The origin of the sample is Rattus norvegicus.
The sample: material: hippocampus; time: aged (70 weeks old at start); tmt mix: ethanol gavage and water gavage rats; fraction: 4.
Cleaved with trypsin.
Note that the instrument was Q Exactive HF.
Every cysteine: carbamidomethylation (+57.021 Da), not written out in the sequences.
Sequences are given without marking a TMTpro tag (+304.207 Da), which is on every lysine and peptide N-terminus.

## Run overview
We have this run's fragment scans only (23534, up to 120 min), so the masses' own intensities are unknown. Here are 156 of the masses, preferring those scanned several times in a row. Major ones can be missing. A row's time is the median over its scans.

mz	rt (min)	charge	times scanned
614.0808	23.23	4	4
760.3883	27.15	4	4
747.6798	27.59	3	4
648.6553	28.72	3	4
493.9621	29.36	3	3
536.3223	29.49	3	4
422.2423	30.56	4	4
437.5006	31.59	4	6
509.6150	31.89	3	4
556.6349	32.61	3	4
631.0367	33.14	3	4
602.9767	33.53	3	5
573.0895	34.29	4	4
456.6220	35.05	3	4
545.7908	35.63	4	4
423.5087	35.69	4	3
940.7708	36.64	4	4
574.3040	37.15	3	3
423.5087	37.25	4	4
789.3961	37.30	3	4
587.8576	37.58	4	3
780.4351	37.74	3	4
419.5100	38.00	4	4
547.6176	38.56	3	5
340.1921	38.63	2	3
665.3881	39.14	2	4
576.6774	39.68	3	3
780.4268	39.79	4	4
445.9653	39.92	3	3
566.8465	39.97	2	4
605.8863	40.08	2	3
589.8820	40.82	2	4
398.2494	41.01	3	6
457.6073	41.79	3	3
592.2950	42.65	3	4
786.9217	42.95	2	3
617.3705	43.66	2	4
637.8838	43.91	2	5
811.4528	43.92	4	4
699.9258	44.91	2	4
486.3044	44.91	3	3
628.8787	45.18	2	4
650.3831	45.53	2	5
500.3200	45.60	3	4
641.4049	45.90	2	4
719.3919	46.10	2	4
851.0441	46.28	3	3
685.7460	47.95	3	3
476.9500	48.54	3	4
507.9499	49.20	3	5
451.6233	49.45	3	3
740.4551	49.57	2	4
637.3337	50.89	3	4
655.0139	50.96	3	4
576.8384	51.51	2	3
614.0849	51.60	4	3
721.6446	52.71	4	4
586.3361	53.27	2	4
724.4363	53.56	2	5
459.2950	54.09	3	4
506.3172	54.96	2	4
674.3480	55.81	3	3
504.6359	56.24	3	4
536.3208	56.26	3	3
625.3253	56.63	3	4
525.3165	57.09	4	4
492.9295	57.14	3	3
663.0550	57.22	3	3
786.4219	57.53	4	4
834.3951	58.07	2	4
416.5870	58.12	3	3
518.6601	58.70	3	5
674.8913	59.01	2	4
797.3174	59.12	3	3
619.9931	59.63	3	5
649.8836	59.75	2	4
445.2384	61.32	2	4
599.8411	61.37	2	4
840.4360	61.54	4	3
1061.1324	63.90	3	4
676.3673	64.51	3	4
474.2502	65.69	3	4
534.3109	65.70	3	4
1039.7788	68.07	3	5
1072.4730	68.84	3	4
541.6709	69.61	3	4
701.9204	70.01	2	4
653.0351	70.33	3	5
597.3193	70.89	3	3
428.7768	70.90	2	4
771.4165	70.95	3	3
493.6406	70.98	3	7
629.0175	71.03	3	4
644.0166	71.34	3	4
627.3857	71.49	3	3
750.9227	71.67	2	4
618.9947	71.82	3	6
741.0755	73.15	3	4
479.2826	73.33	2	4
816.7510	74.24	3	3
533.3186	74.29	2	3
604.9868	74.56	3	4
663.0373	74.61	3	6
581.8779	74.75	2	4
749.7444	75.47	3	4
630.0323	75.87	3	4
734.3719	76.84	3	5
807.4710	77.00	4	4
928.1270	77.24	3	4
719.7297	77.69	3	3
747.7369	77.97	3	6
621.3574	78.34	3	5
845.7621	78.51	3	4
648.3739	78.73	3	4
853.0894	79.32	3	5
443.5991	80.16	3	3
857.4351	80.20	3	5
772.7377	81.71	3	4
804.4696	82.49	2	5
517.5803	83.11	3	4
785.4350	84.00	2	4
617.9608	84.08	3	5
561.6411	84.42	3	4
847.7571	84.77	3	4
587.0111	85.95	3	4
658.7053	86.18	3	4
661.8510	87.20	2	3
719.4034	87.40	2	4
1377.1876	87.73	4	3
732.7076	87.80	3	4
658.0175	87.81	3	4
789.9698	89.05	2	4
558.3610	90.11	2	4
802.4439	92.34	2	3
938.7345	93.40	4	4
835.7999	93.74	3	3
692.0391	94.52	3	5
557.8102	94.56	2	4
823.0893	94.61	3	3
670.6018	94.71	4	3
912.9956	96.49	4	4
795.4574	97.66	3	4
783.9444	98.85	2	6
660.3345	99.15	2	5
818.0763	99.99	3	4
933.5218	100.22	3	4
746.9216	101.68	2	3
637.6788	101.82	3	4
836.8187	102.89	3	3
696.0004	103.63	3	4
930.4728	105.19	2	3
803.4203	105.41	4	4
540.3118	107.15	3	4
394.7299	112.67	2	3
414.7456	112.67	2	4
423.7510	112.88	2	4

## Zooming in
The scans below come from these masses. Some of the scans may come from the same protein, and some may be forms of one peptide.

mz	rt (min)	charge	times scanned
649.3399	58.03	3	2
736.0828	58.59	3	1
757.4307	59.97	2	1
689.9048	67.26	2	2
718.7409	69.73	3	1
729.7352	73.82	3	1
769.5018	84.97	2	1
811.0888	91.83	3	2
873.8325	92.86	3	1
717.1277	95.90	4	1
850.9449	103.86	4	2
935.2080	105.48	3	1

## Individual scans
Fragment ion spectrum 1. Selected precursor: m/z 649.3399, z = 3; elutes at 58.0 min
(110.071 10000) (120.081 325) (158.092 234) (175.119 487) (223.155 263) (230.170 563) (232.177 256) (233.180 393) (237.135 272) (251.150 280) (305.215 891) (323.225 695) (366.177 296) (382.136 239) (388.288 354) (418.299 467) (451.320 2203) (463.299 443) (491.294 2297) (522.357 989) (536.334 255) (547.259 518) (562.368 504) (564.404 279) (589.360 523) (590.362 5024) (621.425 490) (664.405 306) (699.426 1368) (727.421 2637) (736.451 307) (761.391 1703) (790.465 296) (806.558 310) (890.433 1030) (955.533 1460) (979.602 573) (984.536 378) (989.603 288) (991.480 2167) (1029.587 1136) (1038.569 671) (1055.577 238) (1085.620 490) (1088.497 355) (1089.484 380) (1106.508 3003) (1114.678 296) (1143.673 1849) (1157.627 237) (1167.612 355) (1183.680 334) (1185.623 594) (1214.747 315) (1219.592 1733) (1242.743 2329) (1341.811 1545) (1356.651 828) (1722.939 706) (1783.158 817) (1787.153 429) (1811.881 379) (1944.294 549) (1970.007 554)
Peak annotations: 110.071 imm. H, 158.092 y1-17, 175.119 y1, 223.155 int(HL-28), 237.135 int(VH), 251.150 int(HL), 305.215 intact tag, 366.177 int(HLD), 463.299 a1, 491.294 b1, 547.259 y5, 562.368 a2, 590.362 b2, 699.426 a3, 727.421 b3, 761.391 y7, 890.433 y8, 955.533 b5, 991.480 y9, 1038.569 b6-18, 1088.497 y10-18, 1089.484 y10-17, 1106.508 y10, 1157.627 a7, 1167.612 b7-18, 1185.623 b7, 1219.592 y11, 1356.651 y12
ID: WVHLDTEITNNSGR
Reliability: very high
Source protein: Membrane-associated phosphatidylinositol transfer protein 3 (Pitpnm3, M0RDK4)

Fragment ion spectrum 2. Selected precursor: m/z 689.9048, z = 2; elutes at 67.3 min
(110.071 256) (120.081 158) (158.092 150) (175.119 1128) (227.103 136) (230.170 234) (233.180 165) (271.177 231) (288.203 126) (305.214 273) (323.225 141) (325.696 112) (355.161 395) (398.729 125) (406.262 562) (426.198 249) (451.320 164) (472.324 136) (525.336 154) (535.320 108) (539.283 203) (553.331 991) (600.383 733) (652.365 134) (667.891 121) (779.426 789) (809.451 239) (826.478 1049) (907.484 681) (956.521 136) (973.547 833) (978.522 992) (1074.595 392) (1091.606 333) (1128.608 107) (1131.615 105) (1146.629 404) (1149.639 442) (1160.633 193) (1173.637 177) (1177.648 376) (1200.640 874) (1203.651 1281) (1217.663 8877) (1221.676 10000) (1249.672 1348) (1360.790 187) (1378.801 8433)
Peak annotations: 120.081 imm. F, 158.092 y1-17, 175.119 y1, 271.177 y2-17, 288.203 y2, 305.214 intact tag, 355.161 int(PEQ), 406.262 b1, 426.198 int(PEQA), 472.324 y4, 525.336 a2, 535.320 b2-18, 539.283 int(PEQAL), 553.331 b2, 600.383 y5, 652.365 int(PEQALL), 779.426 b4, 809.451 y7-17, 826.478 y7, 907.484 b5, 956.521 y8-17, 973.547 y8, 978.522 b6, 1091.606 b7, 1378.801 precursor
ID: TFPEQALLR
Reliability: very high
Source protein: DIS3-like exonuclease 2 (Dis3l2, A0A0G2K6W6)

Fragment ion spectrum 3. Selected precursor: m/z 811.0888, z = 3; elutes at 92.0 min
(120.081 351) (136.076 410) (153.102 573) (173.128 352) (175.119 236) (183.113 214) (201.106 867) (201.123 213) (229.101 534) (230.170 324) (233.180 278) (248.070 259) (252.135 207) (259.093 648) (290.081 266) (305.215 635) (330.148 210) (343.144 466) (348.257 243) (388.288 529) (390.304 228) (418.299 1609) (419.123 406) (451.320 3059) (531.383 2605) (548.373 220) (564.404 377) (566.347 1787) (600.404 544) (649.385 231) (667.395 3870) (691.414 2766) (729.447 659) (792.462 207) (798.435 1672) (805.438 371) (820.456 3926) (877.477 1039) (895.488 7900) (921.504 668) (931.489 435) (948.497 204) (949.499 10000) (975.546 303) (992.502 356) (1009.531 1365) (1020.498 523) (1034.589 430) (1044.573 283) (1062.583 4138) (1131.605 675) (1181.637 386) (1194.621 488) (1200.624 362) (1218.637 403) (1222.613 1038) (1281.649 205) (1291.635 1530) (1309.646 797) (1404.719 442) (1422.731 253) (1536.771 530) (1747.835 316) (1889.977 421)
Peak annotations: 173.128 int(SL-28), 183.113 int(SL-18), 201.106 int(PM-28), 201.123 int(SL), 229.101 int(PM), 248.070 int(CS), 259.093 int(EE), 290.081 int(CE), 305.215 intact tag, 330.148 int(PMT), 343.144 int(NPM), 390.304 a1, 418.299 b1, 419.123 int(CEE), 451.320 y1, 531.383 b2, 566.347 y2, 649.385 y3-18, 667.395 y3, 691.414 b3, 792.462 a4, 798.435 y4, 820.456 b4, 877.477 y5-18, 895.488 y5, 921.504 a5, 931.489 b5-18, 949.499 b5, 992.502 y6-17, 1009.531 y6, 1034.589 a6, 1044.573 b6-18, 1062.583 b6, 1194.621 a7, 1222.613 b7, 1281.649 a8, 1291.635 b8-18, 1309.646 b8, 1404.719 b9-18, 1422.731 b9, 1536.771 b10, 1747.835 b12-17
ID: LLCEELCSLNPMTDK
Reliability: very high
Source protein: DIS3-like exonuclease 2 (Dis3l2, A0A0G2K6W6)

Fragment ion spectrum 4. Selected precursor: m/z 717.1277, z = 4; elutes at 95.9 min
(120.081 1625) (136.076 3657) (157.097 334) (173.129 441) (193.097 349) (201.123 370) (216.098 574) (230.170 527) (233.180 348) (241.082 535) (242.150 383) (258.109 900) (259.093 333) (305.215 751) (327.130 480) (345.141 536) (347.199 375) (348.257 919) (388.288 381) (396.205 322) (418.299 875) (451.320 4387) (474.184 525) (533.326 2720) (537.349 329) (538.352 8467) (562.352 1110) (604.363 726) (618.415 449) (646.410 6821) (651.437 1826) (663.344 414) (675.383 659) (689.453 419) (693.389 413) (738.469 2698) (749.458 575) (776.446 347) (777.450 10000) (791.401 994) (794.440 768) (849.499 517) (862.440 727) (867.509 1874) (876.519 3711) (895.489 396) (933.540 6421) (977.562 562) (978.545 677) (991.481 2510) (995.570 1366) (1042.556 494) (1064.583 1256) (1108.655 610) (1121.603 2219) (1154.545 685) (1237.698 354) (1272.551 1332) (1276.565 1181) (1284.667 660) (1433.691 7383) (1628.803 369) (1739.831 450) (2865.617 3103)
Peak annotations: 136.076 imm. Y, 157.097 int(VG), 173.129 int(SL-28), 201.123 int(SL), 216.098 int(SQ), 241.082 int(EE-18), 242.150 int(IQ), 258.109 int(QE), 259.093 int(EE), 305.215 intact tag, 327.130 int(SQE-18), 345.141 int(SQE), 418.299 b1, 451.320 y1, 474.184 int(SQEE), 533.326 b2, 538.352 y2, 618.415 a3, 646.410 b3, 651.437 y3, 738.469 y4, 749.458 a4, 777.450 b4, 849.499 y5-18, 867.509 y5, 876.519 b5, 933.540 b6, 977.562 y6-18, 978.545 y6-17, 995.570 y6, 1064.583 b7, 1108.655 y7, 1121.603 b8, 1237.698 y8, 1284.667 b9, 1628.803 b12, 1739.831 b13-18
ID: IDIMVGMGYSQEEIQESLSK
Reliability: very high
Source protein: MAP/microtubule affinity-regulating kinase 3 (Mark3, Q8VHF0)

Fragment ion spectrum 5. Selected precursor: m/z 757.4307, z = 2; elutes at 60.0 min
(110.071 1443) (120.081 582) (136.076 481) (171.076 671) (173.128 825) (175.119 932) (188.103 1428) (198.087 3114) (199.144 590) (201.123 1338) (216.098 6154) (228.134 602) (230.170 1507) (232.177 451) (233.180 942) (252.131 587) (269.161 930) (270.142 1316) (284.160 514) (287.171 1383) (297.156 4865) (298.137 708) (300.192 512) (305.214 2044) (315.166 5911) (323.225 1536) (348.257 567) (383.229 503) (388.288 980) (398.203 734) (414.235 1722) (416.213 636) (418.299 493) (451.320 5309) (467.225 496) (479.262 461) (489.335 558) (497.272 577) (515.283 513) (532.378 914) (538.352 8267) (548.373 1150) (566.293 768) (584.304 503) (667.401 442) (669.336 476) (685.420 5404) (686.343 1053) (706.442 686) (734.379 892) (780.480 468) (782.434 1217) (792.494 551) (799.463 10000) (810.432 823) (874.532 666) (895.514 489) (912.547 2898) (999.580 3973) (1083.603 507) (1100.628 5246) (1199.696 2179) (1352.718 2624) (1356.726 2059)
Peak annotations: 305.214 intact tag, 451.320 y1, 667.401 y3, 734.379 b3, 780.480 y4, 895.514 y5
ID: WQDLSEK
Reliability: high
Source protein: Neutrophil cytosolic factor 1 (Ncf1, F1M707)

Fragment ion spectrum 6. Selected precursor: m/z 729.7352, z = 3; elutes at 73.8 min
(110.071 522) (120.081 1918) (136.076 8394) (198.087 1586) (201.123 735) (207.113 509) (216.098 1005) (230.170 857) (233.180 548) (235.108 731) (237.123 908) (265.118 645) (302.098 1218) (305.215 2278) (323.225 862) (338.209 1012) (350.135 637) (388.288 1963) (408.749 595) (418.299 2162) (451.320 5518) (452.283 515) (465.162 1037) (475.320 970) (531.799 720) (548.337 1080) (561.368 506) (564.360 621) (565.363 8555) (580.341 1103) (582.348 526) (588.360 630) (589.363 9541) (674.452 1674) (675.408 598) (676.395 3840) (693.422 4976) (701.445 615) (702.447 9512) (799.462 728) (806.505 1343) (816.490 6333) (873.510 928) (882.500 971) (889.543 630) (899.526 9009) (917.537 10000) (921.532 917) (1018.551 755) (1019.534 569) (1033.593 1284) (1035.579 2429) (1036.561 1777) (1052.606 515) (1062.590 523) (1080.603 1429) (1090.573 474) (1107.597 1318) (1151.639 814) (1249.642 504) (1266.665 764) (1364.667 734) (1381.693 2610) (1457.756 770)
Peak annotations: 136.076 imm. Y, 198.087 int(NT-18), 207.113 int(YA-28), 216.098 int(NT), 235.108 int(YA), 237.123 int(TY-28), 265.118 int(TY), 302.098 int(ADD), 305.215 intact tag, 350.135 int(YAD), 418.299 b1, 451.320 y1, 465.162 int(YADD), 475.320 b2, 548.337 y2-17, 561.368 a3, 565.363 y2, 589.363 b3, 674.452 a4, 675.408 y3-18, 676.395 y3-17, 693.422 y3, 702.447 b4, 799.462 b5-17, 806.505 y4, 816.490 b5, 889.543 a6, 899.526 b6-18, 917.537 b6, 921.532 y5, 1018.551 y6-18, 1019.534 y6-17, 1036.561 y6, 1052.606 a7, 1062.590 b7-18, 1080.603 b7, 1090.573 y7-17, 1107.597 y7, 1151.639 b8, 1249.642 b9-17, 1266.665 b9, 1364.667 b10-17, 1381.693 b10
ID: LGNINTYADDLQNK
Reliability: very high
Source protein: Apolipoprotein A-IV (Apoa4, P02651)

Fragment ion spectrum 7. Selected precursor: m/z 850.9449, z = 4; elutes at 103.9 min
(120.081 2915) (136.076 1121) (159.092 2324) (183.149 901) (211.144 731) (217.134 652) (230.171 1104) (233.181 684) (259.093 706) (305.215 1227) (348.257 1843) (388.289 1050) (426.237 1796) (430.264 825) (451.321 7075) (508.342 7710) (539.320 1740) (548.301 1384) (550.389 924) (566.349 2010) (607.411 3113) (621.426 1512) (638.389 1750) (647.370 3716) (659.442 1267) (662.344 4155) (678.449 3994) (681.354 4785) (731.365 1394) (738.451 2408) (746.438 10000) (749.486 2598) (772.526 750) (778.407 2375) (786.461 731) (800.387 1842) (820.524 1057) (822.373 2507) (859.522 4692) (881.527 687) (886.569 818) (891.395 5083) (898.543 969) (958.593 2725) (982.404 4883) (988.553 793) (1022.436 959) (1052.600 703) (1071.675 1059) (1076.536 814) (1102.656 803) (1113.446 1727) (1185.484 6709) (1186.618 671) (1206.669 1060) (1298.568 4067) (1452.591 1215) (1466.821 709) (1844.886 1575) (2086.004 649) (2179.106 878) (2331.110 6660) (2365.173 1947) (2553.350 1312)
Peak annotations: 120.081 imm. F, 305.215 intact tag, 426.237 int(PLSQ), 451.321 y1, 508.342 y2, 539.320 y8^2, 621.426 y3, 638.389 int(PLSQIV), 662.344 b3, 678.449 y4, 749.486 y5, 820.524 y6, 822.373 b4, 982.404 b5, 1052.600 y17^2, 1113.446 b6, 1206.669 y9, 1466.821 y11
ID: NNECCMAIPLSQIVFIEEQAAGIGK
Reliability: very high
Source protein: Vacuolar protein-sorting-associated protein 36 (Vps36, P0C0A2)

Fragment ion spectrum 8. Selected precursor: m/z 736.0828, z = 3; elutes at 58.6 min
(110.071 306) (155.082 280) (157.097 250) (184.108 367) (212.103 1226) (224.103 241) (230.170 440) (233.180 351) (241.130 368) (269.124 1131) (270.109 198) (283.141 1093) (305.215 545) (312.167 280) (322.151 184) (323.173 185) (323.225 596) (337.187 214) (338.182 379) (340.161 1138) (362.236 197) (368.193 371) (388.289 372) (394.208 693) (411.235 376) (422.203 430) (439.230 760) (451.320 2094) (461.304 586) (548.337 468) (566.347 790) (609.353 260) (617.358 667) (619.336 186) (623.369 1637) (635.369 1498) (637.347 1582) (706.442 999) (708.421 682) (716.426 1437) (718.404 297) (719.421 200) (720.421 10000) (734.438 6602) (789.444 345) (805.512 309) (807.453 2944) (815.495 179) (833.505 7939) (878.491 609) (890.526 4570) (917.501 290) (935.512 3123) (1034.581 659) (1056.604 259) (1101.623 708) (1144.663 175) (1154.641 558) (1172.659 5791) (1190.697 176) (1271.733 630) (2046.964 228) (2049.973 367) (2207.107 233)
Peak annotations: 155.082 int(GP), 157.097 int(VG), 184.108 int(PN-28), 212.103 int(PN), 269.124 int(GPN), 270.109 int(PGD), 283.141 int(PNA), 305.215 intact tag, 340.161 int(GPNA), 362.236 b1, 368.193 int(VGPN), 439.230 int(PNAVG), 451.320 y1, 461.304 b2, 548.337 b3, 566.347 y2, 617.358 b4-18, 623.369 y3, 635.369 b4, 706.442 a5, 716.426 b5-18, 720.421 y4, 734.438 b5, 789.444 y5-18, 805.512 a6, 807.453 y5, 815.495 b6-18, 833.505 b6, 878.491 y6, 890.526 b7, 917.501 y7-18, 935.512 y7, 1034.581 y8, 1101.623 b9, 1144.663 a10, 1154.641 b10-18, 1172.659 b10, 1271.733 b11
ID: GVSSVVGPNAVGASPGDK
Reliability: very high
Source protein: DIS3-like exonuclease 2 (Dis3l2, A0A0G2K6W6)

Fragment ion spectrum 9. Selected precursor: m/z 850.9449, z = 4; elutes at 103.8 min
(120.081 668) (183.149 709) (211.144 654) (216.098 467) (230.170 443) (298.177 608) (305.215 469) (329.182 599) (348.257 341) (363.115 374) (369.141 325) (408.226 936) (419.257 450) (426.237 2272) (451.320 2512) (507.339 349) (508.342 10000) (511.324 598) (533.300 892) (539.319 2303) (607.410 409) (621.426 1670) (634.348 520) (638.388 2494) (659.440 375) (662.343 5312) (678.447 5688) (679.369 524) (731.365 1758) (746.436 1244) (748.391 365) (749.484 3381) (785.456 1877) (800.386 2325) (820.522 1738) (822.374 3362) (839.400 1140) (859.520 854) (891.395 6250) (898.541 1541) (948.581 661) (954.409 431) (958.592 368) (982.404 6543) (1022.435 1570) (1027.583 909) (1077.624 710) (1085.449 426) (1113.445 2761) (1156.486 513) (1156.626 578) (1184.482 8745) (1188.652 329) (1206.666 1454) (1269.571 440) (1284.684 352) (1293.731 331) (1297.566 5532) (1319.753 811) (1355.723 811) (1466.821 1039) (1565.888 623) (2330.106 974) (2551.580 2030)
The same precursor as scan 7 and at about the same time. Recurring here: scan 7's y2, y3, y4, y5, y6, y8^2, y9 and y11.
Peak annotations: 120.081 imm. F, 183.149 int(IP-28), 211.144 int(IP), 216.098 int(SQ), 298.177 int(PLS), 305.215 intact tag, 329.182 int(LSQ), 363.115 int(CMA), 419.257 b1, 426.237 int(PLSQ), 451.320 y1, 508.342 y2, 533.300 b2, 539.319 y8^2, 621.426 y3, 634.348 a3, 638.388 int(PLSQIV), 662.343 b3, 678.447 y4, 749.484 y5, 820.522 y6, 822.374 b4, 948.581 y7, 954.409 a5, 982.404 b5, 1077.624 y8, 1085.449 a6, 1113.445 b6, 1156.486 a7, 1184.482 b7, 1188.652 y9-18, 1206.666 y9, 1269.571 a8, 1297.566 b8, 1319.753 y10, 1466.821 y11, 1565.888 y12
ID: NNECCMAIPLSQIVFIEEQAAGIGK
Reliability: very high
Source protein: Vacuolar protein-sorting-associated protein 36 (Vps36, P0C0A2)

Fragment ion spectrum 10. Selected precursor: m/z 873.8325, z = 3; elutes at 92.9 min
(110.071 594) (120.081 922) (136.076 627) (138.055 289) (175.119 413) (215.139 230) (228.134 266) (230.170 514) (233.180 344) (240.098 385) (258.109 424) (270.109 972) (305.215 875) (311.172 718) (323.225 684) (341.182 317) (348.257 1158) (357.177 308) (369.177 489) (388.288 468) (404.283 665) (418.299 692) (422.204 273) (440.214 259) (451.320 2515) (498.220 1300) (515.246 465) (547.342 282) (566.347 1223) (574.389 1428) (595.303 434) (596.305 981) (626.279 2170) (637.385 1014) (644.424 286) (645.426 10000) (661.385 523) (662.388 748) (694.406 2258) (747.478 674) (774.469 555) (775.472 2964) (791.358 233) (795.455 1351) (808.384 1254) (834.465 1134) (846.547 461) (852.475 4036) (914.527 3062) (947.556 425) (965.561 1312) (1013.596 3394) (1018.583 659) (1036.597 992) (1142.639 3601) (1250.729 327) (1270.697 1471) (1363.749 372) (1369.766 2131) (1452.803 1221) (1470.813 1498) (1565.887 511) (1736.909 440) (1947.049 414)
Peak annotations: 215.139 int(TL), 228.134 int(QV), 240.098 int(EQ-18), 258.109 int(EQ), 270.109 int(PGD), 305.215 intact tag, 357.177 int(VEQ), 369.177 int(PGDV), 404.283 b1, 451.320 y1, 498.220 int(PGDVE), 566.347 y2, 574.389 b3, 626.279 int(PGDVEQ), 637.385 y3, 645.426 b4, 694.406 y4, 795.455 y5, 834.465 y6-18, 852.475 y6, 914.527 b7, 947.556 y7-18, 965.561 y7, 1013.596 b8, 1018.583 y8-18, 1036.597 y8, 1142.639 b9, 1250.729 y10, 1270.697 b10, 1369.766 b11, 1452.803 b12-18, 1470.813 b12, 1565.887 b13-18
ID: VGLAPGDVEQVTLALGTGADK
Reliability: very high
Source protein: Potassium voltage-gated channel subfamily KQT member 3 (Kcnq3, O88944)

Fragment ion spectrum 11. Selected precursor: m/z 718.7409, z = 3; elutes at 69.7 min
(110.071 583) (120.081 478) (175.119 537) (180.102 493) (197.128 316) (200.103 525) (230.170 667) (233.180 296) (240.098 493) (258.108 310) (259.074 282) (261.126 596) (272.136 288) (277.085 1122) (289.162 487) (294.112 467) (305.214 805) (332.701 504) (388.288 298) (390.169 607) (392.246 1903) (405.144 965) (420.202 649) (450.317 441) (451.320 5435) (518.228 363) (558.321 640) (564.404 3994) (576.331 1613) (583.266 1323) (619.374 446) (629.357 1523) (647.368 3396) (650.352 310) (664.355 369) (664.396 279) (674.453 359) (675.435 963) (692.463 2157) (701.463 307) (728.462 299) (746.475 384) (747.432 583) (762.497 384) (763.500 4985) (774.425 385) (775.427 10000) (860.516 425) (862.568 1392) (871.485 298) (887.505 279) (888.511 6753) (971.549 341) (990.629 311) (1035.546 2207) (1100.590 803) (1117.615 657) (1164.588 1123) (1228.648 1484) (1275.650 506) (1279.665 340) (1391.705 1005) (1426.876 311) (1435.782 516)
Peak annotations: 200.103 int(AQ), 240.098 int(EQ-18), 258.108 int(EQ), 259.074 int(M[Oxidation]E-18), 261.126 int(LM[Oxidation]), 277.085 int(M[Oxidation]E), 305.214 intact tag, 390.169 int(LM[Oxidation]E), 392.246 b1, 405.144 int(M[Oxidation]EQ), 451.320 y1, 518.228 int(QLM[Oxidation]E), 558.321 b3-18, 564.404 y2, 576.331 b3, 619.374 a4, 629.357 b4-18, 647.368 b4, 674.453 y3-18, 675.435 y3-17, 692.463 y3, 746.475 y4-17, 747.432 a5, 763.500 y4, 775.427 b5, 860.516 a6, 862.568 y5, 871.485 b6-17, 888.511 b6, 971.549 b7-64, 990.629 y6, 1035.546 b7, 1100.590 b8-64, 1164.588 b8, 1228.648 b9-64, 1391.705 b10
ID: SPSAQLM[Oxidation]EQVAQLK
Reliability: very high
Source protein: Dynactin subunit 1 (Dctn1, P28023)

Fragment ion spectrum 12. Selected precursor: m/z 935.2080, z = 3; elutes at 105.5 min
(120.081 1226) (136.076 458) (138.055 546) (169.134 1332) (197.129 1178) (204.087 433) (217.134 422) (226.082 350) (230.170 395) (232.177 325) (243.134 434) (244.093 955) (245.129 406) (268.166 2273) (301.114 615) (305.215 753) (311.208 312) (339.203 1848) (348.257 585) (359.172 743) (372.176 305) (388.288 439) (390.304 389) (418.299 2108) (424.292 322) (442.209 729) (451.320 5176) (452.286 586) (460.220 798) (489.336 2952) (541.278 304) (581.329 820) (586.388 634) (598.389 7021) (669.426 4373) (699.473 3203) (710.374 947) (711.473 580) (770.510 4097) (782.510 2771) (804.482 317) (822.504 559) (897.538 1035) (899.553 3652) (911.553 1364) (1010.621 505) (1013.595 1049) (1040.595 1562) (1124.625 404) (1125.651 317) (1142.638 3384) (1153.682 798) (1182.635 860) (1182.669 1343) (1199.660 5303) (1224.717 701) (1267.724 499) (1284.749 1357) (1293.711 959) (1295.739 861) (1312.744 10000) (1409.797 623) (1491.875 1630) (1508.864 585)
Peak annotations: 120.081 imm. F, 169.134 int(PV-28), 197.129 int(PV), 226.082 int(EN-18), 243.134 int(LE), 244.093 int(EN), 268.166 int(GLP), 301.114 int(NEG), 305.215 intact tag, 339.203 int(PVAA), 372.176 int(LEE), 390.304 a1, 418.299 b1, 451.320 y1, 452.286 int(PVAAL), 489.336 b2, 581.329 int(PVAALE), 586.388 b3, 598.389 y2, 669.426 y3, 699.473 b4, 770.510 b5, 782.510 y4, 899.553 b6, 911.553 y5, 1013.595 b7, 1040.595 y6, 1124.625 b8-18, 1142.638 b8, 1153.682 y7, 1182.635 b9-17, 1199.660 b9, 1224.717 y8, 1284.749 a10, 1312.744 b10, 1409.797 b11, 1491.875 y11, 1508.864 b12
ID: IAPLAENEGLPVAALEELAFK
Reliability: very high
Source protein: Dynactin subunit 1 (Dctn1, P28023)

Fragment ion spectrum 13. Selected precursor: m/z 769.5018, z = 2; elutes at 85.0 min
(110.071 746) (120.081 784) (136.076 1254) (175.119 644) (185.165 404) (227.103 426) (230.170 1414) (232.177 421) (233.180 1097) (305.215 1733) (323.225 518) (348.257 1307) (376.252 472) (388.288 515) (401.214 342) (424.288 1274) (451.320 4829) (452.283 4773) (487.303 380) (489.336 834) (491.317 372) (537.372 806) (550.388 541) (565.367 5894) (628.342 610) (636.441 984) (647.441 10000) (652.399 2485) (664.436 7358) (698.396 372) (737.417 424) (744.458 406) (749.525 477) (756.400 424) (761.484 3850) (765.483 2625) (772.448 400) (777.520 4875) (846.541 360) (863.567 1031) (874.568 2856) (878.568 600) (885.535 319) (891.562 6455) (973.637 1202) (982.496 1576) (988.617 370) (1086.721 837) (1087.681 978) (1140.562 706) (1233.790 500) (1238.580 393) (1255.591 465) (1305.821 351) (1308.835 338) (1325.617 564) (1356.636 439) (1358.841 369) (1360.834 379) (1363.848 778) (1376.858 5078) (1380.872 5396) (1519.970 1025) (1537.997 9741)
Peak annotations: 120.081 imm. F, 305.215 intact tag, 424.288 a1, 451.320 y1, 452.283 b1, 537.372 a2, 550.388 y2, 565.367 b2, 636.441 a3, 647.441 y3, 664.436 b3, 744.458 y4-17, 749.525 a4, 761.484 y4, 777.520 b4, 863.567 a5, 874.568 y5, 891.562 b5, 973.637 y6, 988.617 b6, 1086.721 y7, 1087.681 b7, 1537.997 precursor
ID: FLVLNPVK
Reliability: very high
Source protein: MAP/microtubule affinity-regulating kinase 3 (Mark3, Q8VHF0)

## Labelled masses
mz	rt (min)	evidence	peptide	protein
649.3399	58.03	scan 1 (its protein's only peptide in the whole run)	WVHLDTEITNNSGR	Pitpnm3 (rests on one peptide)
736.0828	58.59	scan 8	GVSSVVGPNAVGASPGDK	Dis3l2
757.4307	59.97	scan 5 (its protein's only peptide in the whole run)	WQDLSEK	Ncf1 (rests on one peptide)
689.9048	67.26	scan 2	TFPEQALLR	Dis3l2
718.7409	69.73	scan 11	SPSAQLM[Oxidation]EQVAQLK	Dctn1
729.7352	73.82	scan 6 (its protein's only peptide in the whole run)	LGNINTYADDLQNK	Apoa4 (rests on one peptide)
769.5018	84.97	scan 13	FLVLNPVK	Mark3
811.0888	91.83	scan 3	LLCEELCSLNPMTDK	Dis3l2
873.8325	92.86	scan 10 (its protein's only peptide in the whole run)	VGLAPGDVEQVTLALGTGADK	Kcnq3 (rests on one peptide)
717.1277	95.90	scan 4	IDIMVGMGYSQEEIQESLSK	Mark3
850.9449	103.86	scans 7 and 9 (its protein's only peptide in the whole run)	NNECCMAIPLSQIVFIEEQAAGIGK	Vps36 (rests on one peptide)
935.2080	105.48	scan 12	IAPLAENEGLPVAALEELAFK	Dctn1

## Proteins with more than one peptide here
- Scans 2, 3 and 8: 3 peptides of DIS3-like exonuclease 2 (Dis3l2, A0A0G2K6W6). These scans cover residues 18-35, 459-473 and 612-620 of its 890 residues.
- Scans 4 and 13: 2 peptides of MAP/microtubule affinity-regulating kinase 3 (Mark3, Q8VHF0). These scans cover residues 287-294 and 332-351 of its 797 residues.
- Scans 11 and 12: 2 peptides of Dynactin subunit 1 (Dctn1, P28023). These scans cover residues 851-871 and 1182-1195 of its 1280 residues.